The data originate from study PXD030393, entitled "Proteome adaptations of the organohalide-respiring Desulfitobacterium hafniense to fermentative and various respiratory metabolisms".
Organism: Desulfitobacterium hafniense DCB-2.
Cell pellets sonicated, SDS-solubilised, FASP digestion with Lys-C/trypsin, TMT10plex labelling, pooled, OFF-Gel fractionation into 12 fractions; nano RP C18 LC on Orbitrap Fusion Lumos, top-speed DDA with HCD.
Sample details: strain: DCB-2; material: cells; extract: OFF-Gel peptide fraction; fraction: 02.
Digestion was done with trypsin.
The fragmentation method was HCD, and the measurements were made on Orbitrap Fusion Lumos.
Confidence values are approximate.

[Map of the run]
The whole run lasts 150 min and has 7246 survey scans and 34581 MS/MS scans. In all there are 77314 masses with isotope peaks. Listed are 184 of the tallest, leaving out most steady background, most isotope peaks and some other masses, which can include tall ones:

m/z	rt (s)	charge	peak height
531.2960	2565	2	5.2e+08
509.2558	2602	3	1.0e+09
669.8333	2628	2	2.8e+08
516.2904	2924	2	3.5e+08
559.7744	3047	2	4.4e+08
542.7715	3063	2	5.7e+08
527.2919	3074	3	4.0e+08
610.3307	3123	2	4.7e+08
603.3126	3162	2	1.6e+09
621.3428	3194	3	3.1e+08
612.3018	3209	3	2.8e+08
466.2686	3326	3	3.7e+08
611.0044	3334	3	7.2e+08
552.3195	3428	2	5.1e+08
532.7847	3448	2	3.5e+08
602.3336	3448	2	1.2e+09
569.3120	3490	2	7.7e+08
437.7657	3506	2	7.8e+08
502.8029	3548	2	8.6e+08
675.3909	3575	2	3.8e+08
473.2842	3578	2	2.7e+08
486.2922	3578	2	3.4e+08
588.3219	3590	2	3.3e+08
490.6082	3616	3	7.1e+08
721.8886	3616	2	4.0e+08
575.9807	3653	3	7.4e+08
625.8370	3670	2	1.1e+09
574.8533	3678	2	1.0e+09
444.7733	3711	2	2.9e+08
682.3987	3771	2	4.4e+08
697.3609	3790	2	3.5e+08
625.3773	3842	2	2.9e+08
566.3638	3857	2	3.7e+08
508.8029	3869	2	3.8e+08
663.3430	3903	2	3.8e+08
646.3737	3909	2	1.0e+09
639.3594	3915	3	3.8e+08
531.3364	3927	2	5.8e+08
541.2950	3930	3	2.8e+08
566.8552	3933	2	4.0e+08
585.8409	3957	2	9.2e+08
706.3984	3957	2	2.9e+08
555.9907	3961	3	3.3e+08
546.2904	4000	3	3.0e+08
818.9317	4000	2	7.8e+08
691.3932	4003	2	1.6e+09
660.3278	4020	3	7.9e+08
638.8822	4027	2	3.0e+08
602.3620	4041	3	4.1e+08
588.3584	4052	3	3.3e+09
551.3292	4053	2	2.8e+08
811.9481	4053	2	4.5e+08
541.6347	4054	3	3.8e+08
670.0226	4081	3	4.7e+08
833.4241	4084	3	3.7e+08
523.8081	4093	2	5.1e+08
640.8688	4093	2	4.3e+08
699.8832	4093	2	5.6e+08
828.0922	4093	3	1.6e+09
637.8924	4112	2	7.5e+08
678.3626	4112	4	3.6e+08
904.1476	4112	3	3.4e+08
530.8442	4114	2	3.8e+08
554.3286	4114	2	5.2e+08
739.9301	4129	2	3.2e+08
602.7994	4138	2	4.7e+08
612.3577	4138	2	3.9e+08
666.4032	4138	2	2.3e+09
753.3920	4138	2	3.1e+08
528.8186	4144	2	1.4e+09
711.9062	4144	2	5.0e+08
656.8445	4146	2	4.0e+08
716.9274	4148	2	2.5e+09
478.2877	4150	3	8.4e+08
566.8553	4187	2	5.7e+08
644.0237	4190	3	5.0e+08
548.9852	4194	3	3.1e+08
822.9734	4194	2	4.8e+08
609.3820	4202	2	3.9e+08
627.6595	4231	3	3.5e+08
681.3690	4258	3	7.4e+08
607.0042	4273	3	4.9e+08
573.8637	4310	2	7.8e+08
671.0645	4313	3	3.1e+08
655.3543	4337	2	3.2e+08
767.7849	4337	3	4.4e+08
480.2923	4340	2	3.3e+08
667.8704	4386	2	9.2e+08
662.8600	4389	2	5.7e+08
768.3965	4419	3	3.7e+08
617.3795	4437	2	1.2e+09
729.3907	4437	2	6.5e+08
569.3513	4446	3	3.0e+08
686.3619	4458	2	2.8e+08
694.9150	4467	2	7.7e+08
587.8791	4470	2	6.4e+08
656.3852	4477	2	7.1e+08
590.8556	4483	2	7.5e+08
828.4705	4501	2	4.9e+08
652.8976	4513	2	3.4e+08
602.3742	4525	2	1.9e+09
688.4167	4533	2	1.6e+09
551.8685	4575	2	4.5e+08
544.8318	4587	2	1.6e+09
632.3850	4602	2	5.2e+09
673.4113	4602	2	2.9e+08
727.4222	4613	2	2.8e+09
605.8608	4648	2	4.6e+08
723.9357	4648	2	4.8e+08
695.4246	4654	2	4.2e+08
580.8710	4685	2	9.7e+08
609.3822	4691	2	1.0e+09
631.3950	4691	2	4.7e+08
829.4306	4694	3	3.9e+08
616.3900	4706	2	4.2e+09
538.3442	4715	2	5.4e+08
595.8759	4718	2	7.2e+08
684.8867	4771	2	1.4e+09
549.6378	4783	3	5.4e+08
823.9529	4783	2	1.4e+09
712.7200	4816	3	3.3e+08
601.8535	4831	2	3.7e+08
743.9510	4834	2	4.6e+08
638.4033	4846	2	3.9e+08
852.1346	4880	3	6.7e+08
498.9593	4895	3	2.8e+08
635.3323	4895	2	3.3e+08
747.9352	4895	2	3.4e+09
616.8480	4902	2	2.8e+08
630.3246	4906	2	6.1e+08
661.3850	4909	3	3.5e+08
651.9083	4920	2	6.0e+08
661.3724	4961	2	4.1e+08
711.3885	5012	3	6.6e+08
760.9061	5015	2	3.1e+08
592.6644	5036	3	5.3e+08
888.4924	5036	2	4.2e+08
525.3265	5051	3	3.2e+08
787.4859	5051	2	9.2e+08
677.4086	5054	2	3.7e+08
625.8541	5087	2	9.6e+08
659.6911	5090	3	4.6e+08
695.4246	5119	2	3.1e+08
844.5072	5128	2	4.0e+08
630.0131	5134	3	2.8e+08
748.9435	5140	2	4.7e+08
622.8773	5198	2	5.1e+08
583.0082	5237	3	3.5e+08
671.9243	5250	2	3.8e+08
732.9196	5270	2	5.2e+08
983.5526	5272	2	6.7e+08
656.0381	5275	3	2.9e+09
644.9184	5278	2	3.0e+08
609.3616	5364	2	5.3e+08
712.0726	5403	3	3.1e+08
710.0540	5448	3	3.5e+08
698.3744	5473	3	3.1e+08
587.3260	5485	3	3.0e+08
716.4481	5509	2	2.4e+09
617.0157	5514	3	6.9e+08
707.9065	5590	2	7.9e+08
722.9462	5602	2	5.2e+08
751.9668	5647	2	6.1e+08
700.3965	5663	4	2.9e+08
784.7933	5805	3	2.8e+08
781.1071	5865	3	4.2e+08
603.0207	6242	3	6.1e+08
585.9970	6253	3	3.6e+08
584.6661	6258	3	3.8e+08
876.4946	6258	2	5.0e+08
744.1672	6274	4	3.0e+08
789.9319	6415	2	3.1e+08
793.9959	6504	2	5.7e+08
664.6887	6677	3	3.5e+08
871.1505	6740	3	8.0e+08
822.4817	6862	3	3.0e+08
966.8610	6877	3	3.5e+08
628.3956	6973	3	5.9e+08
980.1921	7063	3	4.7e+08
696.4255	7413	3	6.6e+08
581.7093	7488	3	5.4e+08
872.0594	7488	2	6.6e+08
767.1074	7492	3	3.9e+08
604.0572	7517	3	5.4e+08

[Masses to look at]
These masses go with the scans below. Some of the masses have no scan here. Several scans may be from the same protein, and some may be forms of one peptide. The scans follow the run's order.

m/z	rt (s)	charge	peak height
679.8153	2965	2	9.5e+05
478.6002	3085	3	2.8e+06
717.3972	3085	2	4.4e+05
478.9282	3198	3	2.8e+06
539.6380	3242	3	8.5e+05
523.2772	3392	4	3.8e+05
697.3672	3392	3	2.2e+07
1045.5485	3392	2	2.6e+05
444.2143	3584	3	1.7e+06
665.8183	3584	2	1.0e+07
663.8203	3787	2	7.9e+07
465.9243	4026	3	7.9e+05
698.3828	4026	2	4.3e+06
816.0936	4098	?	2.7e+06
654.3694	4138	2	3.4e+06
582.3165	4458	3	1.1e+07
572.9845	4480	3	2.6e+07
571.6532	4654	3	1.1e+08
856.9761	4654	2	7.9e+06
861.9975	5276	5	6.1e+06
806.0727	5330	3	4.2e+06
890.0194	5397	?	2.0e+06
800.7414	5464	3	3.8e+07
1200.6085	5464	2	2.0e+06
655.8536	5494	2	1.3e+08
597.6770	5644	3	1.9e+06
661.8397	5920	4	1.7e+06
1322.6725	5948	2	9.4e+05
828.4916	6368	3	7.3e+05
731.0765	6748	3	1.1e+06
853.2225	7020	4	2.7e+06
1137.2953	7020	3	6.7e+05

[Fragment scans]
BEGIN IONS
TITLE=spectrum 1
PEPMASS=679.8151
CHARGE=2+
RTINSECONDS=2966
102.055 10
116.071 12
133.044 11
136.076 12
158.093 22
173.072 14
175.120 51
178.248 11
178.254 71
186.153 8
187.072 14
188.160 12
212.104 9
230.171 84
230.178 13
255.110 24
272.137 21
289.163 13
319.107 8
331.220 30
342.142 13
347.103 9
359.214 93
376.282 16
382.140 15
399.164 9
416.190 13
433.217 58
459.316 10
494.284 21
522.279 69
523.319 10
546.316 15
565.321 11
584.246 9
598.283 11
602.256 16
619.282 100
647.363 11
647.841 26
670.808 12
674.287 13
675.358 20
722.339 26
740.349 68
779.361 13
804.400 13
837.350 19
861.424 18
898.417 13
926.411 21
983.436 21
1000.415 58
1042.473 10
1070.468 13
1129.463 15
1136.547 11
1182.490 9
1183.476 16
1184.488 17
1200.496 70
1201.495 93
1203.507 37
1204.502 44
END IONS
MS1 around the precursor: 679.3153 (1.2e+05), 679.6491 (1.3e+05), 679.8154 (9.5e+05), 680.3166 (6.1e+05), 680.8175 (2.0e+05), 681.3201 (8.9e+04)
Potential peptides:
1) [TMT6plex]-EYW[Dioxidation]GEGSNR	0.90
From: IMP dehydrogenase (Dhaf_3214, B8G1I1)
Peak assignments: y1 +R 175.120, y2 +N 289.163, y4 +GS 433.217, y6 +GE 619.282, y7 +W[Dioxidation] 837.350, y8 +Y 1000.415, b1 +[TMT6plex]-E 359.214, b2 +Y 522.279, b3 +W[Dioxidation] 740.349, b5 +GE 926.411, b6 +G 983.436, b7 +S 1070.468, y1-NH3 158.093, y2-NH3 272.137, y4-NH3 416.190, y6-NH3 602.256, b3-H2O 722.339, b4-H2O 779.361, a1 331.220, a2 494.284, a5 898.417, a7 1042.473, p-H2O²⁺ 670.808, int GE 187.072, int YW[Dioxidation] 382.140, imm. E 102.055, imm. Y 136.076, whole tag 230.171

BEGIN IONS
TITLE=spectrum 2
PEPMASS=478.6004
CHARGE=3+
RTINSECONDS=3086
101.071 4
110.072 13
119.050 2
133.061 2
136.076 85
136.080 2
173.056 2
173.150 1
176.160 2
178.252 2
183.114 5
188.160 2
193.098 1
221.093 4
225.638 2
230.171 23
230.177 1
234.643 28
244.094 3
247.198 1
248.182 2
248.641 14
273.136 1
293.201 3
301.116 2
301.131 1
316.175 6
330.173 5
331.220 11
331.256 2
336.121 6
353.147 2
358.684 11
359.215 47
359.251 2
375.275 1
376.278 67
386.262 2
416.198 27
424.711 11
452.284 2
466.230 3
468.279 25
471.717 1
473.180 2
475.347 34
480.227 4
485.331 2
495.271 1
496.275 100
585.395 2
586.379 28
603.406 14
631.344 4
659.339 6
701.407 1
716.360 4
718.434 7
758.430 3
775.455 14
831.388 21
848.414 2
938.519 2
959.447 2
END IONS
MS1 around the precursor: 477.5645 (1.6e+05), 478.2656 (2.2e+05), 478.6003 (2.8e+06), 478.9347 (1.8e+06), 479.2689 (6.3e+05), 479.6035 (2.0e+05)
Potential peptides:
1) [TMT6plex]-EHYGDQVK[TMT6plex]	0.99
From: IMP dehydrogenase (Dhaf_3214, B8G1I1)
Peak assignments: y1 +K[TMT6plex] 376.278, y2 +V 475.347, y3 +Q 603.406, y4 +D 718.434, y5 +G 775.455, y6 +Y 938.519, b1 +[TMT6plex]-E 359.215, b2 +H 496.275, b2²⁺ 248.641, b3 +Y 659.339, b3²⁺ 330.173, b4 +G 716.360, b4²⁺ 358.684, b5 +D 831.388, b5²⁺ 416.198, b6 +Q 959.447, b6²⁺ 480.227, y1-NH3 359.251, y3-H2O 585.395, y3-NH3 586.379, y4-NH3 701.407, y5-NH3 758.430, b6-NH3²⁺ 471.717, a1 331.220, a2 468.279, a3 631.344, int GD 173.056, int YG-CO 193.098, int YG 221.093, int DQ 244.094, int HY-CO 273.136, int GDQ 301.116, int HY 301.131, int YGD 336.121, int HYGD 473.180, imm. Q 101.071, imm. H 110.072, imm. Y 136.076, whole tag 230.171

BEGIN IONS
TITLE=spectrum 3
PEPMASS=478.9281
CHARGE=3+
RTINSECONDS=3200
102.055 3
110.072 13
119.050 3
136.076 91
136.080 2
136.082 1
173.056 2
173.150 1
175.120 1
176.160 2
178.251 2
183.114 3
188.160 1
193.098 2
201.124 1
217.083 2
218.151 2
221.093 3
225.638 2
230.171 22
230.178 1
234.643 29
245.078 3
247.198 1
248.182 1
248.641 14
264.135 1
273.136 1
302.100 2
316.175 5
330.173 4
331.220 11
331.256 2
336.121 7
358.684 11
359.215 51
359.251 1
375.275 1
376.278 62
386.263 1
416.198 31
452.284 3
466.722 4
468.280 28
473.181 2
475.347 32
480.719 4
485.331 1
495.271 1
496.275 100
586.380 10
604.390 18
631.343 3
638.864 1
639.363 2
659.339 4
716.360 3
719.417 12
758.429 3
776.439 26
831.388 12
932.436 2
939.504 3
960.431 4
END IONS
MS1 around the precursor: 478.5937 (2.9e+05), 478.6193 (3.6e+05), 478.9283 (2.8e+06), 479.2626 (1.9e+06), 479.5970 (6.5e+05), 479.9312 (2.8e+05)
Relative to scan 2, this peptide measures about 0.98 Da heavier. The peaks in common include that scan's b3, b3²⁺, b4, b4²⁺, b5, b5²⁺, y1 and y2. Shifted by that mass, divided by the ion's charge: that scan's b6 to 960.431, b6²⁺ to 480.719, y3 to 604.390, y4 to 719.417, y5 to 776.439.
Potential peptides:
1) [TMT6plex]-EHYGDQ[Deamidated]VK[TMT6plex]	0.99
From: IMP dehydrogenase (Dhaf_3214, B8G1I1)
Peak assignments: y1 +K[TMT6plex] 376.278, y2 +V 475.347, y3 +Q[Deamidated] 604.390, y4 +D 719.417, y5 +G 776.439, y6 +Y 939.504, b1 +[TMT6plex]-E 359.215, b2 +H 496.275, b2²⁺ 248.641, b3 +Y 659.339, b3²⁺ 330.173, b4 +G 716.360, b4²⁺ 358.684, b5 +D 831.388, b5²⁺ 416.198, b6 +Q[Deamidated] 960.431, b6²⁺ 480.719, y1-NH3 359.251, y3-H2O 586.380, y5-H2O 758.429, a1 331.220, a2 468.280, a3 631.343, a6 932.436, int GD 173.056, int YG-CO 193.098, int DQ[Deamidated]-CO 217.083, int YG 221.093, int DQ[Deamidated] 245.078, int GDQ[Deamidated] 302.100, int YGD 336.121, int HYGD 473.181, imm. E 102.055, imm. H 110.072, imm. Y 136.076, whole tag 230.171

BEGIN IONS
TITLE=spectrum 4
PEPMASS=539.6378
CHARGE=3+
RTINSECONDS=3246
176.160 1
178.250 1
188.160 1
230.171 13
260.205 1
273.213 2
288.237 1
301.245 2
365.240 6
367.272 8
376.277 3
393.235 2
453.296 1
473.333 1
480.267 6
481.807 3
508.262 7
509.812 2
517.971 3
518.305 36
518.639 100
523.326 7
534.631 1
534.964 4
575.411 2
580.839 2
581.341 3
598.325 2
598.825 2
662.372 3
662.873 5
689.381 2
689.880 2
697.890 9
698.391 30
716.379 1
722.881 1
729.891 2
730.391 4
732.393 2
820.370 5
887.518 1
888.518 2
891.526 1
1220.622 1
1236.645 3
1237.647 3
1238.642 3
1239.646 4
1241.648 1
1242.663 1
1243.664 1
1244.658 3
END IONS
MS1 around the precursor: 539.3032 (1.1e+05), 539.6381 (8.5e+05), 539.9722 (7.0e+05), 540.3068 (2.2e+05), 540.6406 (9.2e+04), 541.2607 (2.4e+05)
Potential peptides:
1) [TMT6plex]-YDM[Oxidation]GGDK[TMT6plex]K[TMT6plex]	0.90
From: IMP dehydrogenase (Dhaf_3214, B8G1I1)
Peak assignments: y1 +K[TMT6plex] 376.277, y2²⁺ +K[TMT6plex] 367.272, y4²⁺ +GD 453.296, y5²⁺ +G 481.807, b1 +[TMT6plex]-Y 393.235, b2 +D 508.262, b6-CH4SO 820.370, a1 365.240, a2 480.267, p-CH4SO³⁺ 518.305, whole tag 230.171

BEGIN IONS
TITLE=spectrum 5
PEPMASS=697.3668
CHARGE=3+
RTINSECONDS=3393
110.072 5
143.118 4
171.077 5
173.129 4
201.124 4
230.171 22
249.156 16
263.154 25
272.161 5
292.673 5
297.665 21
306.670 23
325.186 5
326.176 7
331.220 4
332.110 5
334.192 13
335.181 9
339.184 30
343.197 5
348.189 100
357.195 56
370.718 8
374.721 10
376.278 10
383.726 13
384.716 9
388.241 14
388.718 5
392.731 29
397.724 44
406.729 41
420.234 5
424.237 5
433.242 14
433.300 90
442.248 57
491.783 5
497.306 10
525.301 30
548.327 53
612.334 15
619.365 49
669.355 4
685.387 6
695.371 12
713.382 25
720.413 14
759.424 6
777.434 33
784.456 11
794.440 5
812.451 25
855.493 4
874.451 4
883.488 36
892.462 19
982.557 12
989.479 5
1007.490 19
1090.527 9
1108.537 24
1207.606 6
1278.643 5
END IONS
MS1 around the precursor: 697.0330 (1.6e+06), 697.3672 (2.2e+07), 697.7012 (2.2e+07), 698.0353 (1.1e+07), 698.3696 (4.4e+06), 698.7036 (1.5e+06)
Potential peptides:
1) [TMT6plex]-TGHSTVAVTDDGTAN[Deamidated]GK[TMT6plex]	0.99
From: IMP dehydrogenase (Dhaf_3214, B8G1I1)
Peak assignments: y1 +K[TMT6plex] 376.278, y2 +G 433.300, y3 +N[Deamidated] 548.327, y4 +A 619.365, y5 +T 720.413, y6 +G 777.434, y7 +D 892.462, y8 +D 1007.490, y9 +T 1108.537, y10 +V 1207.606, y11 +A 1278.643, b1 +[TMT6plex]-T 331.220, b2 +G 388.241, b3 +H 525.301, b3²⁺ 263.154, b4 +S 612.334, b4²⁺ 306.670, b5 +T 713.382, b5²⁺ 357.195, b6 +V 812.451, b6²⁺ 406.729, b7 +A 883.488, b7²⁺ 442.248, b8 +V 982.557, b8²⁺ 491.783, y6-H2O 759.424, y7-H2O 874.451, y8-H2O 989.479, y9-H2O 1090.527, b4-H2O²⁺ 297.665, b5-H2O 695.371, b5-H2O²⁺ 348.189, b6-H2O 794.440, b6-H2O²⁺ 397.724, b7-H2O²⁺ 433.242, a3 497.306, a5 685.387, a6 784.456, a7 855.493, int TV-CO 173.129, int TV 201.124, int TVA 272.161, int TDD 332.110, imm. H 110.072, whole tag 230.171

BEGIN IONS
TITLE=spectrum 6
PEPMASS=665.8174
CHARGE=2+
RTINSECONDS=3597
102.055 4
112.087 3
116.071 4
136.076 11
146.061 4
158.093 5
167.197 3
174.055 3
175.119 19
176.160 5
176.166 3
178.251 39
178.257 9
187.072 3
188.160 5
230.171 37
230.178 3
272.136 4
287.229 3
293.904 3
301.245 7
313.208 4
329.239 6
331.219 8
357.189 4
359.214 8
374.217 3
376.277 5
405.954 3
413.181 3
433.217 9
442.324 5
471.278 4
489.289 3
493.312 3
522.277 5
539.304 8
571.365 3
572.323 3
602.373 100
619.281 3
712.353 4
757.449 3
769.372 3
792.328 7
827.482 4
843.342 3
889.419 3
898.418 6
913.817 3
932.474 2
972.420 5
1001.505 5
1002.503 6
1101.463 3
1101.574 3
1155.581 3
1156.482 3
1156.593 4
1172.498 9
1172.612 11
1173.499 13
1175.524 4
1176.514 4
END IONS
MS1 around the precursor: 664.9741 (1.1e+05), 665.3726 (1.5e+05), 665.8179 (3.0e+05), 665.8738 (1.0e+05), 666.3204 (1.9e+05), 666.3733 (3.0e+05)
Against scan 1, this peptide measures about 28.00 Da lighter. Recurring here: scan 1's b1, b2, y1, y4 and y6. Moved by the same mass: that scan's b3 to 712.353, b5 to 898.418, y8 to 972.420.
Potential peptides:
1) [TMT6plex]-EYW[Trp->Kynurenin]GEGSNR	0.90
From: IMP dehydrogenase (Dhaf_3214, B8G1I1)
Peak assignments: y1 +R 175.119, y4 +GSN 433.217, y6 +GE 619.281, y8 +YW[Trp->Kynurenin] 972.420, b1 +[TMT6plex]-E 359.214, b2 +Y 522.277, b3 +W[Trp->Kynurenin] 712.353, b4 +G 769.372, b5 +E 898.418, y1-NH3 158.093, y2-NH3 272.136, y7-NH3 792.328, a1 331.219, imm. E 102.055, imm. R-NH3 112.087, imm. Y 136.076, whole tag 230.171

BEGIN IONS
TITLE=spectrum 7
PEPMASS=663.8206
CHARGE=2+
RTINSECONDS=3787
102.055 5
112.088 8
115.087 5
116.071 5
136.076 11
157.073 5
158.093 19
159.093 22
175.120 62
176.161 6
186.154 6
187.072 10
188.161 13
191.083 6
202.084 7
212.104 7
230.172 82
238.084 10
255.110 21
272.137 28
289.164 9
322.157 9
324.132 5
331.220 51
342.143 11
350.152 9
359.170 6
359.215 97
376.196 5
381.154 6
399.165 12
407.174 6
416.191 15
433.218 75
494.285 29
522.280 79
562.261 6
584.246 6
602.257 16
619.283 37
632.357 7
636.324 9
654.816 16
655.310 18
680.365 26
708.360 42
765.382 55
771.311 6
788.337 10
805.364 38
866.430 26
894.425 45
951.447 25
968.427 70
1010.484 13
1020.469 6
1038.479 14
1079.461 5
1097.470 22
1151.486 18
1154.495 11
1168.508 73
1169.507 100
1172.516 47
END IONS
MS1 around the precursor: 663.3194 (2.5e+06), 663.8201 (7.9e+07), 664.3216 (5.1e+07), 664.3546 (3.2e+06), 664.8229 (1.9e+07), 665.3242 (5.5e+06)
Against scan 6, this peptide measures about 3.99 Da lighter. Recurring here: that scan's b1, b2, y1, y4 and y6. Shifted by that mass: scan 6's b3 to 708.360, b4 to 765.382, b5 to 894.425, y8 to 968.427.
Potential peptides:
1) [TMT6plex]-EYWGEGSNR	0.99
From: IMP dehydrogenase (Dhaf_3214, B8G1I1)
Peak assignments: y1 +R 175.120, y2 +N 289.164, y3 +S 376.196, y4 +G 433.218, y5 +E 562.261, y6 +G 619.283, y7 +W 805.364, y8 +Y 968.427, b1 +[TMT6plex]-E 359.215, b2 +Y 522.280, b3 +W 708.360, b4 +G 765.382, b5 +E 894.425, b6 +G 951.447, b7 +S 1038.479, y1-NH3 158.093, y2-NH3 272.137, y3-NH3 359.170, y4-NH3 416.191, y6-NH3 602.257, y7-NH3 788.337, b7-H2O 1020.469, a1 331.220, a2 494.285, a3 680.365, a5 866.430, a7 1010.484, p-H2O²⁺ 654.816, p-NH3²⁺ 655.310, int GE 187.072, int SN 202.084, int YW-CO 322.157, int YW 350.152, int YWG 407.174, imm. E 102.055, imm. R-NH3 112.088, imm. Y 136.076, imm. W 159.093, whole tag 230.172

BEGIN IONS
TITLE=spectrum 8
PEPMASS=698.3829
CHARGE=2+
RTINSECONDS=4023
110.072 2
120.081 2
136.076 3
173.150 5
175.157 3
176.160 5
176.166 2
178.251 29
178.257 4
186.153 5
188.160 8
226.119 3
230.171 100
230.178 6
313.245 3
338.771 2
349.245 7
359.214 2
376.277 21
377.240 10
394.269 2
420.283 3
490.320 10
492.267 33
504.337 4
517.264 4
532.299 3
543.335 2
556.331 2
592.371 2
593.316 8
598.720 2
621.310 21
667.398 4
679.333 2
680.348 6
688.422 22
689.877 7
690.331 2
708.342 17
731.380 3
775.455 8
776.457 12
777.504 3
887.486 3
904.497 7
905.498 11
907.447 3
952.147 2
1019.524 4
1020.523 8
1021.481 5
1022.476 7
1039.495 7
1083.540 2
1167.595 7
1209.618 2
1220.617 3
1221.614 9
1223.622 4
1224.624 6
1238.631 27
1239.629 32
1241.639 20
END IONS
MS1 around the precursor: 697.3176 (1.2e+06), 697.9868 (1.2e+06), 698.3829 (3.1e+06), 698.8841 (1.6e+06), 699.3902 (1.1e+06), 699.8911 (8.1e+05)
Potential peptides:
1) [TMT6plex]-FDESPTNK[TMT6plex]	0.99
From: IMP dehydrogenase (Dhaf_3214, B8G1I1)
Peak assignments: y1 +K[TMT6plex] 376.277, y2 +N 490.320, y4 +PT 688.422, y5 +S 775.455, y6 +E 904.497, y7 +D 1019.524, b1 +[TMT6plex]-F 377.240, b2 +D 492.267, b3 +E 621.310, b4 +S 708.342, b4-H2O 690.331, a1 349.245, a3 593.316, a4 680.348, imm. F 120.081, whole tag 230.171

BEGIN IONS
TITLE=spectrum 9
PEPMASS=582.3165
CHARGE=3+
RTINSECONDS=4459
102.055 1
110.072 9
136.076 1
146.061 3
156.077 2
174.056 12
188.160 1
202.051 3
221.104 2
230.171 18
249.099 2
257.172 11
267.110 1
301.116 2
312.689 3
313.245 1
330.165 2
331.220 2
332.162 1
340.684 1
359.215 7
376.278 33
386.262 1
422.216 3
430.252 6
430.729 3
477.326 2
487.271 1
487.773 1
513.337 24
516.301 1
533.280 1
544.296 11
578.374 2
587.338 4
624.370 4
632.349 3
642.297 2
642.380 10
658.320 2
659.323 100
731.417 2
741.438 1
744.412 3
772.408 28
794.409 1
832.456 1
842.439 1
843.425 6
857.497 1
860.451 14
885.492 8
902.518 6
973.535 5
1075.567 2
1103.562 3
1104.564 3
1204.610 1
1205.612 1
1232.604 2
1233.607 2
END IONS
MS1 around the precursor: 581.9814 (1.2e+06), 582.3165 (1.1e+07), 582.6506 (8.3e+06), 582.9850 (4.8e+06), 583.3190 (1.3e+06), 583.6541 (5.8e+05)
Potential peptides:
1) [TMT6plex]-EANDIIW[Dioxidation]EHK[TMT6plex]	0.90
From: IMP dehydrogenase (Dhaf_3214, B8G1I1)
Peak assignments: y1 +K[TMT6plex] 376.278, y2 +H 513.337, y2²⁺ 257.172, y3 +E 642.380, y4 +W[Dioxidation] 860.451, y4²⁺ 430.729, y5 +I 973.535, y5²⁺ 487.271, b1 +[TMT6plex]-E 359.215, b2 +A 430.252, b3 +N 544.296, b4 +D 659.323, b5 +I 772.408, b6 +I 885.492, b7 +W[Dioxidation] 1103.562, b8 +E 1232.604, y3-H2O 624.370, y3-H2O²⁺ 312.689, y4-H2O 842.439, y4-NH3 843.425, y4-NH3²⁺ 422.216, b4-NH3 642.297, a1 331.220, a3 516.301, a5 744.412, a6 857.497, a7 1075.567, a8 1204.610, int EH-H2O 249.099, int EH 267.110, int AND 301.116, int IW[Dioxidation] 332.162, imm. E 102.055, imm. H 110.072, whole tag 230.171, y5²⁺ iso1 487.773, b7 iso1 1104.564, a8 iso1 1205.612, b8 iso1 1233.607

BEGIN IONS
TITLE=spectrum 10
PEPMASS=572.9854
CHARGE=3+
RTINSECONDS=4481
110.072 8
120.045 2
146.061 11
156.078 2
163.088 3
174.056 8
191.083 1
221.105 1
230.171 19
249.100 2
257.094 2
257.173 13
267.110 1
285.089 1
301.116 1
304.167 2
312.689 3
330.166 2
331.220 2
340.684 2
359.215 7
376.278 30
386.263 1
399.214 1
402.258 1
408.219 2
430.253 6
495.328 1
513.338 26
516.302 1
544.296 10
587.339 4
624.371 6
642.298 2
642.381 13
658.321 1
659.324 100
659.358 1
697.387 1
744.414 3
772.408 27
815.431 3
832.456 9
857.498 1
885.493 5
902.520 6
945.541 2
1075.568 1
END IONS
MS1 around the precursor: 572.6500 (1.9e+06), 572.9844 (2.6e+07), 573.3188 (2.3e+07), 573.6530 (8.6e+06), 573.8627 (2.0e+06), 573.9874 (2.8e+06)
Relative to scan 9, this peptide measures about 27.99 Da lighter. The peaks in common include scan 9's b3, b4, b5, b6, y1, y2, y2²⁺ and y3. Moved by the same mass: that scan's b7 to 1075.568, y4 to 832.456, y5 to 945.541.
Potential peptides:
1) [TMT6plex]-EANDIIW[Trp->Kynurenin]EHK[TMT6plex]	0.90
From: IMP dehydrogenase (Dhaf_3214, B8G1I1)
Peak assignments: y1 +K[TMT6plex] 376.278, y2 +H 513.338, y2²⁺ 257.173, y3 +E 642.381, y4 +W[Trp->Kynurenin] 832.456, y5 +I 945.541, b1 +[TMT6plex]-E 359.215, b2 +A 430.253, b3 +N 544.296, b4 +D 659.324, b5 +I 772.408, b6 +I 885.493, b7 +W[Trp->Kynurenin] 1075.568, y2-H2O 495.328, y3-H2O 624.371, y3-H2O²⁺ 312.689, y4-NH3 815.431, y4-NH3²⁺ 408.219, b4-NH3 642.298, a1 331.220, a2 402.258, a3 516.302, a5 744.414, a6 857.498, int EH-H2O 249.100, int EH 267.110, int AND 301.116, int IW[Trp->Kynurenin] 304.167, imm. H 110.072, whole tag 230.171

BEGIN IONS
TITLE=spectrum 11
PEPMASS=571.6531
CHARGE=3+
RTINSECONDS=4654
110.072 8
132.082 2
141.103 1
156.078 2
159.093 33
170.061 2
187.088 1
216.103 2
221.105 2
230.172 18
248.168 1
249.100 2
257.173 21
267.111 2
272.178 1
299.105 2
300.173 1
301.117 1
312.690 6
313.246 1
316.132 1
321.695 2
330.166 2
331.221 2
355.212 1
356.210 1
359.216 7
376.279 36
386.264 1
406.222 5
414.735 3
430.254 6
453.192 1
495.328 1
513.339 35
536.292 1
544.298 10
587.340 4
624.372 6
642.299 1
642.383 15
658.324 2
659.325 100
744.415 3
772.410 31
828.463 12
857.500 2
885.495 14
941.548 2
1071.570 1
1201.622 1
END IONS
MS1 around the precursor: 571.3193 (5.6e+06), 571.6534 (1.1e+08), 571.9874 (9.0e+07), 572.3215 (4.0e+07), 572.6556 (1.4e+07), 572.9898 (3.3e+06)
Relative to scan 10, the neutral mass is about 4.00 Da lighter. The peaks in common include that scan's b3, b4, b5, b6, y1, y2, y2²⁺ and y3. Moved by the same mass: scan 10's b7 to 1071.570, y4 to 828.463, y5 to 941.548.
Potential peptides:
1) [TMT6plex]-EANDIIWEHK[TMT6plex]	0.99
From: IMP dehydrogenase (Dhaf_3214, B8G1I1)
Peak assignments: y1 +K[TMT6plex] 376.279, y2 +H 513.339, y2²⁺ 257.173, y3 +E 642.383, y3²⁺ 321.695, y4 +W 828.463, y4²⁺ 414.735, y5 +I 941.548, b1 +[TMT6plex]-E 359.216, b2 +A 430.254, b3 +N 544.298, b4 +D 659.325, b5 +I 772.410, b6 +I 885.495, b7 +W 1071.570, y2-H2O 495.328, y3-H2O 624.372, y3-H2O²⁺ 312.690, y4-NH3²⁺ 406.222, b4-NH3 642.299, a1 331.221, a5 744.415, a6 857.500, int EH-H2O 249.100, int EH 267.111, int IW-CO 272.178, int IW 300.173, int AND 301.117, int WE 316.132, int WEH 453.192, imm. H 110.072, imm. W 159.093, whole tag 230.172

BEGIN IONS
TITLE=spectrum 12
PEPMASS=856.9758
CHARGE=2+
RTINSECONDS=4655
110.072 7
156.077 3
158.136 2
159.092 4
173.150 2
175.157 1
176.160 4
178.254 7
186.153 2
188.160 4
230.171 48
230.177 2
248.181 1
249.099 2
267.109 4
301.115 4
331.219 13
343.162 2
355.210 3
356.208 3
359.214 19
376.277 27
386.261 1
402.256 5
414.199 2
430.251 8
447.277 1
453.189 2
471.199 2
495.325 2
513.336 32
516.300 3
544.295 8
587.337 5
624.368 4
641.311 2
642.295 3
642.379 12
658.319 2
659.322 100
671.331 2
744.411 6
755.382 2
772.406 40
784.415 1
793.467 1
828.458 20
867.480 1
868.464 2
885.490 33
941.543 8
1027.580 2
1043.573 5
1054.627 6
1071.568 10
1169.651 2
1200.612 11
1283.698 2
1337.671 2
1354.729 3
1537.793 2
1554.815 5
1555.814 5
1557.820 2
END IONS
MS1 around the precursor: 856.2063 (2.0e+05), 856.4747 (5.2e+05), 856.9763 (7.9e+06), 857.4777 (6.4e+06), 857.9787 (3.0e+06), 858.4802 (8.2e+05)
Same neutral mass as scan 11, at another charge and at about the same time. Recurring here: scan 11's b5, b6, b7, y1, y2, y3, y4 and y5.
Potential peptides:
1) [TMT6plex]-EANDIIWEHK[TMT6plex]	0.99
From: IMP dehydrogenase (Dhaf_3214, B8G1I1)
Peak assignments: y1 +K[TMT6plex] 376.277, y2 +H 513.336, y3 +E 642.379, y4 +W 828.458, y5 +I 941.543, y6 +I 1054.627, y7 +D 1169.651, y8 +N 1283.698, y9 +A 1354.729, b1 +[TMT6plex]-E 359.214, b2 +A 430.251, b3 +N 544.295, b4 +D 659.322, b5 +I 772.406, b6 +I 885.490, b7 +W 1071.568, b8 +E 1200.612, b9 +H 1337.671, y2-H2O 495.325, y3-H2O 624.368, b4-H2O 641.311, b4-NH3 642.295, b5-NH3 755.382, b6-H2O 867.480, b6-NH3 868.464, a1 331.219, a2 402.256, a3 516.300, a5 744.411, a7 1043.573, int EH-H2O 249.099, int EH 267.109, int AND 301.115, int NDI 343.162, int ANDI 414.199, int WEH 453.189, imm. H 110.072, imm. W 159.092, whole tag 230.171

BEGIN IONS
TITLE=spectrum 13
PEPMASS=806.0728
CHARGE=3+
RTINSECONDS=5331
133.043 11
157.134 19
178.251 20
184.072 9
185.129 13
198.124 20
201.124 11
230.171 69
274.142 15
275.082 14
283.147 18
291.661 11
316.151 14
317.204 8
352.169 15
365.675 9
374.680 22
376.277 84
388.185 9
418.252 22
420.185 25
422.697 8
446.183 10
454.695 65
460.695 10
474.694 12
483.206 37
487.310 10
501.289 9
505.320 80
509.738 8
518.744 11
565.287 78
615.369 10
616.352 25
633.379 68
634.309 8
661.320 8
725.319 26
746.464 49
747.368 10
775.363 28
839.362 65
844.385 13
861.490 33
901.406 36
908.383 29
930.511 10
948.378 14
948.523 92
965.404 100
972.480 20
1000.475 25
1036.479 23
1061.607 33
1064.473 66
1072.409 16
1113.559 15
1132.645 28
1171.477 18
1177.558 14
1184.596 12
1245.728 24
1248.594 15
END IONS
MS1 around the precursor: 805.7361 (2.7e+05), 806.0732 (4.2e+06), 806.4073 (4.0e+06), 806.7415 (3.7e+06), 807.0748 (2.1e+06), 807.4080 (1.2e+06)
Potential peptides:
1) [TMT6plex]-STM[Oxidation]C[Carbamidomethyl]NC[Carbamidomethyl]GVLSISDLQEK[TMT6plex]	0.99
From: a variant or close relative of IMP dehydrogenase (Dhaf_3214, B8G1I1)
Peak assignments: y1 +K[TMT6plex] 376.277, y2 +E 505.320, y3 +Q 633.379, y4 +L 746.464, y5 +D 861.490, y6 +S 948.523, y7 +I 1061.607, b1 +[TMT6plex]-S 317.204, b2 +T 418.252, b3 +M[Oxidation] 565.287, b4 +C[Carbamidomethyl] 725.319, b5 +N 839.362, y2-H2O 487.310, y3-H2O 615.369, y3-NH3 616.352, y6-H2O 930.511, b3-CH4SO 501.289, b4-CH4SO 661.320, b5-CH4SO 775.363, int LS 201.124, int C[Carbamidomethyl]N 275.082, int ISD 316.151, imm. C(cam) 133.043, whole tag 230.171

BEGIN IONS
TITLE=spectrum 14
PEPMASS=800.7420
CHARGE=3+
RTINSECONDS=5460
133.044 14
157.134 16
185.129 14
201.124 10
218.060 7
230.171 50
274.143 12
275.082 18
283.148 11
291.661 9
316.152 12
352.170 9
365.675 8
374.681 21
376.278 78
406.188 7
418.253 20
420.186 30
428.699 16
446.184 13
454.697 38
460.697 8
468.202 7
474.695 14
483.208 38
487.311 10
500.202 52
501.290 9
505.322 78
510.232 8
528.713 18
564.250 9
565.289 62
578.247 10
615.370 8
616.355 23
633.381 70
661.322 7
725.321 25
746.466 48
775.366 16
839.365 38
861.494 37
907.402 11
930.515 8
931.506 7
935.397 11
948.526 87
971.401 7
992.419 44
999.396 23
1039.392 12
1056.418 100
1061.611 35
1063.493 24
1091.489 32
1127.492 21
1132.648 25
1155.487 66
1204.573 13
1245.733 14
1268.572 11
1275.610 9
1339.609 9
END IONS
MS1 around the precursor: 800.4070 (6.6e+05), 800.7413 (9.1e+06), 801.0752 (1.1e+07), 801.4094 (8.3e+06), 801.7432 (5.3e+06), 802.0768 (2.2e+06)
Potential peptides:
1) [TMT6plex]-STM[Oxidation]C[Carbamidomethyl]NC[Carbamidomethyl]GVLAISDLQEK[TMT6plex]	0.99
From: IMP dehydrogenase (Dhaf_3214, B8G1I1)
Peak assignments: y1 +K[TMT6plex] 376.278, y2 +E 505.322, y3 +Q 633.381, y4 +L 746.466, y5 +D 861.494, y6 +S 948.526, y7 +I 1061.611, y8 +A 1132.648, y9 +L 1245.733, b2 +[TMT6plex]-ST 418.253, b3 +M[Oxidation] 565.289, b4 +C[Carbamidomethyl] 725.321, b5 +N 839.365, b6 +C[Carbamidomethyl] 999.396, b7 +G 1056.418, b8 +V 1155.487, b9 +L 1268.572, b10 +A 1339.609, y2-H2O 487.311, y3-H2O 615.370, y3-NH3 616.355, y6-H2O 930.515, y6-NH3 931.506, b3-CH4SO 501.290, b4-CH4SO 661.322, b5-CH4SO 775.366, b6-CH4SO 935.397, b7-CH4SO 992.419, b7-NH3 1039.392, b8-CH4SO 1091.489, b9-CH4SO 1204.573, b10-CH4SO 1275.610, a6 971.401, a8 1127.492, int LA-CO 157.134, int LA 185.129, int IS 201.124, int C[Carbamidomethyl]G 218.060, int C[Carbamidomethyl]N 275.082, int ISD 316.152, imm. C(cam) 133.044, whole tag 230.171

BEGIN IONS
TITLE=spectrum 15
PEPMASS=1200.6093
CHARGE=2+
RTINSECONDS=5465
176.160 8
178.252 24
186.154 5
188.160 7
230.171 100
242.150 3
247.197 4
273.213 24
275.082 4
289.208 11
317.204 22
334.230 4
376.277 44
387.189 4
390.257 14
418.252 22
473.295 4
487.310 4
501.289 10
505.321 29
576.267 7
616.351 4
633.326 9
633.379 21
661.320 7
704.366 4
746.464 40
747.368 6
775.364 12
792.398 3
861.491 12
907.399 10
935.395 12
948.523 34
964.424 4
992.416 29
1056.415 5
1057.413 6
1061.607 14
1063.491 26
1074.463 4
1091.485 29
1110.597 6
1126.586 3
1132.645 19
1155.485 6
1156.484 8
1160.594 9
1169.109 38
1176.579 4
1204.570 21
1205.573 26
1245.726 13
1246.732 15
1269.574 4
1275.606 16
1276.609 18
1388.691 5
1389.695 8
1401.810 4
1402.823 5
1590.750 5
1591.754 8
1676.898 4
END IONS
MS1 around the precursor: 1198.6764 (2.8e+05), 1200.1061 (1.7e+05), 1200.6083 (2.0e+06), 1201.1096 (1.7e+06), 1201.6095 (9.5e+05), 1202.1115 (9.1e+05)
The same neutral mass as scan 14, at another charge and at about the same time. The peaks in common include that scan's y2, y3, y4, y5, y6, y7, y8 and y9.
Potential peptides:
1) [TMT6plex]-STM[Oxidation]C[Carbamidomethyl]NC[Carbamidomethyl]GVLAISDLQEK[TMT6plex]	0.99
From: IMP dehydrogenase (Dhaf_3214, B8G1I1)
Peak assignments: y1 +K[TMT6plex] 376.277, y2 +E 505.321, y3 +Q 633.379, y4 +L 746.464, y5 +D 861.491, y6 +S 948.523, y7 +I 1061.607, y8 +A 1132.645, y9 +L 1245.726, y11 +GV 1401.810, b1 +[TMT6plex]-S 317.204, b2 +T 418.252, b7 1056.415, b8 +V 1155.485, y2-H2O 487.310, y3-NH3 616.351, b3-CH4SO 501.289, b4-CH4SO 661.320, b5-CH4SO 775.364, b6-CH4SO 935.395, b7-CH4SO 992.416, b8-CH4SO 1091.485, b9-CH4SO 1204.570, b10-CH4SO 1275.606, b11-CH4SO 1388.691, b13-CH4SO 1590.750, a1 289.208, a2 390.257, int AISD 387.189, whole tag 230.171, b7 iso1 1057.413, b8 iso1 1156.484, b9-CH4SO iso1 1205.573, y9 iso1 1246.732, b10-CH4SO iso1 1276.609, b11-CH4SO iso1 1389.695, y11 iso1 1402.823, b13-CH4SO iso1 1591.754

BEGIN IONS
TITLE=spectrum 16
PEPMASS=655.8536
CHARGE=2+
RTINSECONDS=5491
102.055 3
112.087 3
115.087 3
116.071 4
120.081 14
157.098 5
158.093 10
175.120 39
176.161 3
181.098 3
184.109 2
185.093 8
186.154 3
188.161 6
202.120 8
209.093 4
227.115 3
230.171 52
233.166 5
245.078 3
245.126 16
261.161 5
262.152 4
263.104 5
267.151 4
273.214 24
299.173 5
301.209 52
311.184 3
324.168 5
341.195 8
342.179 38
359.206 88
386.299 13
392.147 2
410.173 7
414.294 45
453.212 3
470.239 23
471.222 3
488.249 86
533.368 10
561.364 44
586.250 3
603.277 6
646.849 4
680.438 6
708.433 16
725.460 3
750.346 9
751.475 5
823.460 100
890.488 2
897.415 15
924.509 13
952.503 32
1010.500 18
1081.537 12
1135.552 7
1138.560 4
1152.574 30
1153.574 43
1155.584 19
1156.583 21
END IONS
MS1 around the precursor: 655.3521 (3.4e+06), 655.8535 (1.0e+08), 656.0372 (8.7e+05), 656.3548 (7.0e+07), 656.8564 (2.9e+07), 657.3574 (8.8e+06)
Potential peptides:
1) [TMT6plex]-ALFFDEPSR	0.99
From: IMP dehydrogenase (Dhaf_3214, B8G1I1)
Peak assignments: y1 +R 175.120, y2 +S 262.152, y3 +P 359.206, y4 +E 488.249, y5 +D 603.277, y6 +F 750.346, y7 +F 897.415, y8 +L 1010.500, b1 +[TMT6plex]-A 301.209, b2 +L 414.294, b3 +F 561.364, b4 +F 708.433, b5 +D 823.460, b6 +E 952.503, y1-NH3 158.093, y2-NH3 245.126, y3-H2O 341.195, y3-NH3 342.179, y4-H2O 470.239, y4-NH3 471.222, y5-NH3 586.250, a1 273.214, a2 386.299, a3 533.368, a4 680.438, a6 924.509, p-H2O²⁺ 646.849, int PS-CO 157.098, int PS 185.093, int LF-CO 233.166, int DE 245.078, int LF 261.161, int FD 263.104, int FDE 392.147, int FFD 410.173, imm. E 102.055, imm. R-NH3 112.087, imm. F 120.081, whole tag 230.171

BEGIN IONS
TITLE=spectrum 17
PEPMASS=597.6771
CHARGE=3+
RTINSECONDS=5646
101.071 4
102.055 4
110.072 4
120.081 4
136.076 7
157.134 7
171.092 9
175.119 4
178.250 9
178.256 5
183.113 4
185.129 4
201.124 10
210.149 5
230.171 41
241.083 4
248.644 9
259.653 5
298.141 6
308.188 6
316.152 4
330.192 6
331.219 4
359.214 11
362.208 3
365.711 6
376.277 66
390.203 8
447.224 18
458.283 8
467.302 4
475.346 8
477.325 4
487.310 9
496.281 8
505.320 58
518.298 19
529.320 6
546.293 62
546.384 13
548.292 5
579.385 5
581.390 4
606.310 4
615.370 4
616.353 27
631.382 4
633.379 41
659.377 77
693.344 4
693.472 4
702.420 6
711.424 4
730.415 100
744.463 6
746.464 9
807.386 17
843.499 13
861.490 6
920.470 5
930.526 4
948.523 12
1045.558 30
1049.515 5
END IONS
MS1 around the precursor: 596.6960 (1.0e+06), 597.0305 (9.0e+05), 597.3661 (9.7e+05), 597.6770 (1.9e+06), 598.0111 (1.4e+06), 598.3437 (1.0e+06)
Compared with scan 15, the neutral mass is about 609.19 Da lighter. The peaks in common include scan 15's y1, y2, y3, y4, y5 and y6. Moved by the same mass: scan 15's b7 to 447.224 (b2 here), b8 to 546.293 (b3 here).
Potential peptides:
1) [TMT6plex]-C[Carbamidomethyl]GVLAISDLQEK[TMT6plex]	0.99
From: IMP dehydrogenase (Dhaf_3214, B8G1I1)
Peak assignments: y1 +K[TMT6plex] 376.277, y2 +E 505.320, y3 +Q 633.379, y4 +L 746.464, y5 +D 861.490, y6 +S 948.523, b1 +[TMT6plex]-C[Carbamidomethyl] 390.203, b2 +G 447.224, b3 +V 546.293, b4 +L 659.377, b5 +A 730.415, b6 +I 843.499, b7 +S 930.526, b8 +D 1045.558, y2-H2O 487.310, y3-H2O 615.370, y3-NH3 616.353, y3-H2O²⁺ 308.188, a1 362.208, a3 518.298, a4 631.382, a5 702.420, int LA-CO 157.134, int IS-H2O 183.113, int LA 185.129, int IS 201.124, int ISD-H2O 298.141, int ISD 316.152, imm. Q 101.071, imm. E 102.055, whole tag 230.171

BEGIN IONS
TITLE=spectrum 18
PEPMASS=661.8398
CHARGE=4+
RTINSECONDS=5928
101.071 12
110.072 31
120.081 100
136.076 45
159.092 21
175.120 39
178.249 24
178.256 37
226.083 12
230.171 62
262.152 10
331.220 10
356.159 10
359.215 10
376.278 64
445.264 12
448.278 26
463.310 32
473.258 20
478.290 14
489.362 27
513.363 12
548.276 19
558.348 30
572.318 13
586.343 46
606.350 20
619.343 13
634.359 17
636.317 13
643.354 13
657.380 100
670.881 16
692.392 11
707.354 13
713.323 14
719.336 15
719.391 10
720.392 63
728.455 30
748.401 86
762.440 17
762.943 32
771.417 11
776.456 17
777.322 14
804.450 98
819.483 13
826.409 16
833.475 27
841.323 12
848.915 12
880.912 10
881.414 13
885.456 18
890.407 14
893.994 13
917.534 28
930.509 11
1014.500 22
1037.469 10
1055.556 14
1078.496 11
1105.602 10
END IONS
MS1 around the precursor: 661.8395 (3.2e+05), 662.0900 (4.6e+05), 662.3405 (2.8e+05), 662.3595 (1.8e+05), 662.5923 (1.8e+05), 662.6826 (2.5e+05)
Potential peptides:
1) [TMT6plex]-EGGIAFIYGSQTIENQAQM[Oxidation]VSR	0.99
From: IMP dehydrogenase (Dhaf_3214, B8G1I1)
Peak assignments: y1 +R 175.120, y2 +S 262.152, y5 +QM[Oxidation]V 636.317, y6 +A 707.354, y9 +ENQ 1078.496, b1 +[TMT6plex]-E 359.215, b3 +GG 473.258, b4 +I 586.343, b5 +A 657.380, b6 +F 804.450, b7 +I 917.534, y5-CH4SO 572.318, y6-CH4SO 643.354, y7-CH4SO 771.417, y8-CH4SO 885.456, y9-CH4SO 1014.500, a1 331.220, a3 445.264, a4 558.348, a6 776.456, imm. Q 101.071, imm. F 120.081, imm. Y 136.076, whole tag 230.171

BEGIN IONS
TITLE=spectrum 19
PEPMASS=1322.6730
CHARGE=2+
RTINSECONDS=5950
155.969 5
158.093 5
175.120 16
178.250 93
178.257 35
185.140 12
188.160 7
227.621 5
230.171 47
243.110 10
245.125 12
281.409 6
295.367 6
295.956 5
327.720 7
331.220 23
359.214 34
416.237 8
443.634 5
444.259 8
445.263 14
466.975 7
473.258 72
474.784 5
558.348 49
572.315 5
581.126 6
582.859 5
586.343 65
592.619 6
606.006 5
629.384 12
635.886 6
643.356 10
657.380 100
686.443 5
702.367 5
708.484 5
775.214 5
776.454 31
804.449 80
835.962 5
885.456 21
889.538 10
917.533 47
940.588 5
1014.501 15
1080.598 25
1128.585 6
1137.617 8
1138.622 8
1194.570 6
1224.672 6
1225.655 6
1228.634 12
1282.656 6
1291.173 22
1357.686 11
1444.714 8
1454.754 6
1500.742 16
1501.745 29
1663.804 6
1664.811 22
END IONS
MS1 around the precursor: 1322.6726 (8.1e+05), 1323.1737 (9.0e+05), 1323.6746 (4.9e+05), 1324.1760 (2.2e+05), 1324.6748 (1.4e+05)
Same neutral mass as scan 18, at another charge and at about the same time. Recurring here: scan 18's b1, b3, b4, b5, b6, b7 and y1.
Potential peptides:
1) [TMT6plex]-EGGIAFIYGSQTIENQAQM[Oxidation]VSR	0.90
From: IMP dehydrogenase (Dhaf_3214, B8G1I1)
Peak assignments: y1 +R 175.120, b1 +[TMT6plex]-E 359.214, b2 +G 416.237, b3 +G 473.258, b4 +I 586.343, b5 +A 657.380, b6 +F 804.449, b7 +I 917.533, b8 +Y 1080.598, b9 +G 1137.617, y1-NH3 158.093, y2-NH3 245.125, y4-CH4SO 444.259, y5-CH4SO 572.315, y6-CH4SO 643.356, y8-CH4SO 885.456, y9-CH4SO 1014.501, y11-CH4SO 1228.634, y14-CH4SO 1500.742, y15-CH4SO 1663.804, a1 331.220, a3 445.263, a4 558.348, a5 629.384, a6 776.454, a7 889.538, int NQ 243.110, whole tag 230.171, b9 iso1 1138.622

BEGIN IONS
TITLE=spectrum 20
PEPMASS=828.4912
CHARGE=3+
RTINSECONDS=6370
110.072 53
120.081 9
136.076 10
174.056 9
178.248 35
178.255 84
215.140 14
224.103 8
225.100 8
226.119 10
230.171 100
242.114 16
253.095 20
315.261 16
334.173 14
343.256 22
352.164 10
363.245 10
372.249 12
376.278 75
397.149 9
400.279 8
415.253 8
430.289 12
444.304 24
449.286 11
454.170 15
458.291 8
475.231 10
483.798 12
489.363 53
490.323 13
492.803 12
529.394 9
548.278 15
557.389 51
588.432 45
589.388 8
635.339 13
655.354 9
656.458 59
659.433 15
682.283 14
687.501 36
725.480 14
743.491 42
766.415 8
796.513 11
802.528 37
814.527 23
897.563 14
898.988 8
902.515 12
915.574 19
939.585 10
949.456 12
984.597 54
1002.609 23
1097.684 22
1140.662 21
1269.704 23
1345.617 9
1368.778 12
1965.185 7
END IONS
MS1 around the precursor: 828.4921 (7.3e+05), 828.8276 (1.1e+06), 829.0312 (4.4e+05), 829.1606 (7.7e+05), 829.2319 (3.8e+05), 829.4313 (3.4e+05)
Potential peptides:
1) [TMT6plex]-ITLVSATSIVEGGSHDVVLK[TMT6plex]	0.99
From: IMP dehydrogenase (Dhaf_3214, B8G1I1)
Peak assignments: y1 +K[TMT6plex] 376.278, y2 +L 489.363, y3 +V 588.432, y4 +V 687.501, y5 +D 802.528, y6 +H 939.585, y9 +GGS 1140.662, y10 +E 1269.704, y11 +V 1368.778, b1 +[TMT6plex]-I 343.256, b2 +T 444.304, b3 +L 557.389, b4 +V 656.458, b5 +S 743.491, b6 +A 814.527, b7 +T 915.574, b8 +S 1002.609, b16²⁺ 898.988, b5-H2O 725.480, b6-H2O 796.513, b7-H2O 897.563, b8-H2O 984.597, b9-H2O 1097.684, a1 315.261, a3 529.394, int TL 215.140, int SH 225.100, int HD 253.095, int HDV 352.164, int GSHD 397.149, imm. H 110.072, whole tag 230.171

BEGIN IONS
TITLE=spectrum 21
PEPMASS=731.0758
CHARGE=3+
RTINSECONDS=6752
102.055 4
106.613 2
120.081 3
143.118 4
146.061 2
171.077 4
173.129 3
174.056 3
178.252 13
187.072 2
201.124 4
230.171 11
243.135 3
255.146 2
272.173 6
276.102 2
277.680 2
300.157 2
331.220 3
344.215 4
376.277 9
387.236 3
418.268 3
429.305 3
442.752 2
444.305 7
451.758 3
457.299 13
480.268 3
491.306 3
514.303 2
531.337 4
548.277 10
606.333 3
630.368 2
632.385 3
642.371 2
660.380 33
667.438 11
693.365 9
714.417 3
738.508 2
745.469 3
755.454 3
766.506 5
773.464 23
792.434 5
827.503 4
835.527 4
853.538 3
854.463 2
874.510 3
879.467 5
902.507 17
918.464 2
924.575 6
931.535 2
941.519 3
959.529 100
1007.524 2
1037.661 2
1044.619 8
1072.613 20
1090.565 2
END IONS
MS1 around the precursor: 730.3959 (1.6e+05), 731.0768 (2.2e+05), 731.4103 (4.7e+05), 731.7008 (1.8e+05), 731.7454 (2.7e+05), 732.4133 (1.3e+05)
Potential peptides:
1) [TMT6plex]-NIPLVSAIM[Oxidation]QSVSDDK[TMT6plex]	0.99
From: IMP dehydrogenase (Dhaf_3214, B8G1I1)
Peak assignments: y1 +K[TMT6plex] 376.277, y2 +D 491.306, y3 +D 606.333, y4 +S 693.365, y5 +V 792.434, y6 +S 879.467, y7 +Q 1007.524, b1 +[TMT6plex]-N 344.215, b2 +I 457.299, b4 +PL 667.438, b5 +V 766.506, b6 +S 853.538, b7 +A 924.575, b8 +I 1037.661, y8-CH4SO 1090.565, b6-H2O 835.527, a2 429.305, a5 738.508, whole tag 230.171

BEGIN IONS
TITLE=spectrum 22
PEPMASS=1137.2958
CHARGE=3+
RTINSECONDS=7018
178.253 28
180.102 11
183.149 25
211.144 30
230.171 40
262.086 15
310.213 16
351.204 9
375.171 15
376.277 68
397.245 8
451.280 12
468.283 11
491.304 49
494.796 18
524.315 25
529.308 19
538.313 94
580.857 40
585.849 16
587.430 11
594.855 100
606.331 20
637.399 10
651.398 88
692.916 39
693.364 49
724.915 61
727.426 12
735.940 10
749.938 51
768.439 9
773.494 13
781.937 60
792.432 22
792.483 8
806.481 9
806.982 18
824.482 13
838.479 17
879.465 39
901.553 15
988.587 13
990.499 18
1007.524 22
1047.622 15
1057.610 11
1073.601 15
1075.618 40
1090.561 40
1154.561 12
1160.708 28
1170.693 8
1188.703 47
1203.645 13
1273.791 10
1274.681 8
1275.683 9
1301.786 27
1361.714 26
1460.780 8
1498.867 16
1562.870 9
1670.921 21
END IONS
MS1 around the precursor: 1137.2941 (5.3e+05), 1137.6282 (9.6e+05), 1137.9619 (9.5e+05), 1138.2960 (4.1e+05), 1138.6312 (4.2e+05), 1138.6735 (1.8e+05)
Against scan 21, this peptide measures about 1218.66 Da heavier. Recurring here: scan 21's y1, y2, y3, y4, y5, y6 and y7. Moved by the same mass: scan 21's b1 to 1562.870 (b10 here).
Potential peptides:
1) [TMT6plex]-K[TMT6plex]GEQSSIIM[Oxidation]NIPLVSAIM[Oxidation]QSVSDDK[TMT6plex]	0.99
From: IMP dehydrogenase (Dhaf_3214, B8G1I1)
Peak assignments: y1 +K[TMT6plex] 376.277, y2 +D 491.304, y3 +D 606.331, y4 +S 693.364, y5 +V 792.432, y6 +S 879.465, y7 +Q 1007.524, y8 +M[Oxidation] 1154.561, b1 +[TMT6plex]-K[TMT6plex] 587.430, b3 +GE 773.494, b4 +Q 901.553, b4²⁺ 451.280, b5 +S 988.587, b5²⁺ 494.796, b6 +S 1075.618, b6²⁺ 538.313, b7 +I 1188.703, b7²⁺ 594.855, b8 +I 1301.786, b8²⁺ 651.398, b9²⁺ +M[Oxidation] 724.915, b10 +N 1562.870, b10²⁺ 781.937, b11²⁺ +I 838.479, y7-NH3 990.499, y8-CH4SO 1090.561, y9-CH4SO 1203.645, y10-CH4SO 1274.681, y11-CH4SO 1361.714, y12-CH4SO 1460.780, y14-CH4SO 1670.921, b6-H2O 1057.610, b6-H2O²⁺ 529.308, b7-H2O 1170.693, b7-H2O²⁺ 585.849, b10-CH4SO 1498.867, a6 1047.622, a7 1160.708, a8 1273.791, int IP-CO 183.149, int IP 211.144, int M[Oxidation]N 262.086, int PLV 310.213, int IM[Oxidation]N 375.171, int PLVS 397.245, int PLVSA 468.283, whole tag 230.171, y10-CH4SO iso1 1275.683

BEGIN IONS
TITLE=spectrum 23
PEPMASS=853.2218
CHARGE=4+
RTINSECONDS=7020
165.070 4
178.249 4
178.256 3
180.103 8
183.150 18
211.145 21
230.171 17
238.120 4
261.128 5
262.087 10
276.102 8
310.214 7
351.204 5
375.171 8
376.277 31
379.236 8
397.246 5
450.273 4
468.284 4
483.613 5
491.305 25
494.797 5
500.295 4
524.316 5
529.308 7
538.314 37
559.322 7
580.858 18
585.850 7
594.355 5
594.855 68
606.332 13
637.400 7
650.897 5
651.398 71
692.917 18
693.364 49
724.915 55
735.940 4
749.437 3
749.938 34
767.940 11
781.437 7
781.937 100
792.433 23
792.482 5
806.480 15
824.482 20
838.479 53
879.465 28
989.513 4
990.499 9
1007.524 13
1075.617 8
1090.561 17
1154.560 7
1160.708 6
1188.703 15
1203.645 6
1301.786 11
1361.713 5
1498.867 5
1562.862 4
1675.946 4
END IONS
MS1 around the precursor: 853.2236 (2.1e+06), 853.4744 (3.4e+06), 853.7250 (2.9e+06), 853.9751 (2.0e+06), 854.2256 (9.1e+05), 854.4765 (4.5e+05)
The same neutral mass as scan 22, in a different charge state and at about the same time. Recurring here: that scan's y1, y2, y3, y4, y5, y6, y7 and y8.
Potential peptides:
1) [TMT6plex]-K[TMT6plex]GEQSSIIM[Oxidation]NIPLVSAIM[Oxidation]QSVSDDK[TMT6plex]	0.99
From: IMP dehydrogenase (Dhaf_3214, B8G1I1)
Peak assignments: y1 +K[TMT6plex] 376.277, y2 +D 491.305, y3 +D 606.332, y4 +S 693.364, y5 +V 792.433, y6 +S 879.465, y7 +Q 1007.524, y8 +M[Oxidation] 1154.560, b5²⁺ 494.797, b6 +S 1075.617, b6²⁺ 538.314, b7 +I 1188.703, b7²⁺ 594.855, b8 +I 1301.786, b8²⁺ 651.398, b9²⁺ +M[Oxidation] 724.915, b10 +N 1562.862, b10²⁺ 781.937, b11 +I 1675.946, b11²⁺ 838.479, y7-H2O 989.513, y7-NH3 990.499, y8-CH4SO 1090.561, y9-CH4SO 1203.645, y11-CH4SO 1361.713, b6-H2O²⁺ 529.308, b7-H2O²⁺ 585.850, b10-CH4SO 1498.867, a7 1160.708, int IP-CO 183.150, int IP 211.145, int IM[Oxidation] 261.128, int M[Oxidation]N 262.087, int M[Oxidation]Q 276.102, int PLV 310.214, int IM[Oxidation]N 375.171, int PLVS 397.246, int PLVSA 468.284, whole tag 230.171

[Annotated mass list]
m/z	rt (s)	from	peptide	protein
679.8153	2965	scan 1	[TMT6plex]-EYW[Dioxidation]GEGSNR	IMP dehydrogenase (B8G1I1)
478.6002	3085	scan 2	[TMT6plex]-EHYGDQVK[TMT6plex]	IMP dehydrogenase (B8G1I1)
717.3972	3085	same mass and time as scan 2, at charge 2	[TMT6plex]-EHYGDQVK[TMT6plex]	IMP dehydrogenase (B8G1I1)
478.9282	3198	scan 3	[TMT6plex]-EHYGDQ[Deamidated]VK[TMT6plex]	IMP dehydrogenase (B8G1I1)
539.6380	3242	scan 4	[TMT6plex]-YDM[Oxidation]GGDK[TMT6plex]K[TMT6plex]	IMP dehydrogenase (B8G1I1)
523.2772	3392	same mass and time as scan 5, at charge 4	[TMT6plex]-TGHSTVAVTDDGTAN[Deamidated]GK[TMT6plex]	IMP dehydrogenase (B8G1I1)
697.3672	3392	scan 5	[TMT6plex]-TGHSTVAVTDDGTAN[Deamidated]GK[TMT6plex]	IMP dehydrogenase (B8G1I1)
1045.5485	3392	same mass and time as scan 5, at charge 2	[TMT6plex]-TGHSTVAVTDDGTAN[Deamidated]GK[TMT6plex]	IMP dehydrogenase (B8G1I1)
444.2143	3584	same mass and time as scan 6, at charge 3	[TMT6plex]-EYW[Trp->Kynurenin]GEGSNR	IMP dehydrogenase (B8G1I1)
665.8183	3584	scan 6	[TMT6plex]-EYW[Trp->Kynurenin]GEGSNR	IMP dehydrogenase (B8G1I1)
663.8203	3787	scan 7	[TMT6plex]-EYWGEGSNR	IMP dehydrogenase (B8G1I1)
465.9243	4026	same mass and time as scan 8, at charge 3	[TMT6plex]-FDESPTNK[TMT6plex]	IMP dehydrogenase (B8G1I1)
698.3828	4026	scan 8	[TMT6plex]-FDESPTNK[TMT6plex]	IMP dehydrogenase (B8G1I1)
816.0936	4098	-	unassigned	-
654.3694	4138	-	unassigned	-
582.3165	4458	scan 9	[TMT6plex]-EANDIIW[Dioxidation]EHK[TMT6plex]	IMP dehydrogenase (B8G1I1)
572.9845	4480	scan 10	[TMT6plex]-EANDIIW[Trp->Kynurenin]EHK[TMT6plex]	IMP dehydrogenase (B8G1I1)
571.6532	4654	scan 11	[TMT6plex]-EANDIIWEHK[TMT6plex]	IMP dehydrogenase (B8G1I1)
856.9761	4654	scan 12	[TMT6plex]-EANDIIWEHK[TMT6plex]	IMP dehydrogenase (B8G1I1)
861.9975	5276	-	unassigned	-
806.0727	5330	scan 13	[TMT6plex]-STM[Oxidation]C[Carbamidomethyl]NC[Carbamidomethyl]GVLSISDLQEK[TMT6plex]	a variant or close relative of IMP dehydrogenase (B8G1I1)
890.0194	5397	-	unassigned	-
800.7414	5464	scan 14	[TMT6plex]-STM[Oxidation]C[Carbamidomethyl]NC[Carbamidomethyl]GVLAISDLQEK[TMT6plex]	IMP dehydrogenase (B8G1I1)
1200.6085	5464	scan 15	[TMT6plex]-STM[Oxidation]C[Carbamidomethyl]NC[Carbamidomethyl]GVLAISDLQEK[TMT6plex]	IMP dehydrogenase (B8G1I1)
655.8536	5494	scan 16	[TMT6plex]-ALFFDEPSR	IMP dehydrogenase (B8G1I1)
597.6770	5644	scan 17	[TMT6plex]-C[Carbamidomethyl]GVLAISDLQEK[TMT6plex]	IMP dehydrogenase (B8G1I1)
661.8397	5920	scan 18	[TMT6plex]-EGGIAFIYGSQTIENQAQM[Oxidation]VSR	IMP dehydrogenase (B8G1I1)
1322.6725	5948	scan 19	[TMT6plex]-EGGIAFIYGSQTIENQAQM[Oxidation]VSR	IMP dehydrogenase (B8G1I1)
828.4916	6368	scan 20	[TMT6plex]-ITLVSATSIVEGGSHDVVLK[TMT6plex]	IMP dehydrogenase (B8G1I1)
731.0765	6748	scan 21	[TMT6plex]-NIPLVSAIM[Oxidation]QSVSDDK[TMT6plex]	IMP dehydrogenase (B8G1I1)
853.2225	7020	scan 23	[TMT6plex]-K[TMT6plex]GEQSSIIM[Oxidation]NIPLVSAIM[Oxidation]QSVSDDK[TMT6plex]	IMP dehydrogenase (B8G1I1)
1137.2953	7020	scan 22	[TMT6plex]-K[TMT6plex]GEQSSIIM[Oxidation]NIPLVSAIM[Oxidation]QSVSDDK[TMT6plex]	IMP dehydrogenase (B8G1I1)

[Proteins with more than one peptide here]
- Scans 1, 2, 3, 4, 5, 6, 7, 8, 9, 10, 11, 12, 13, 14, 15, 16, 17, 18, 19, 20, 21, 22 and 23: 14 peptides of IMP dehydrogenase (Dhaf_3214, B8G1I1) or of its close relatives.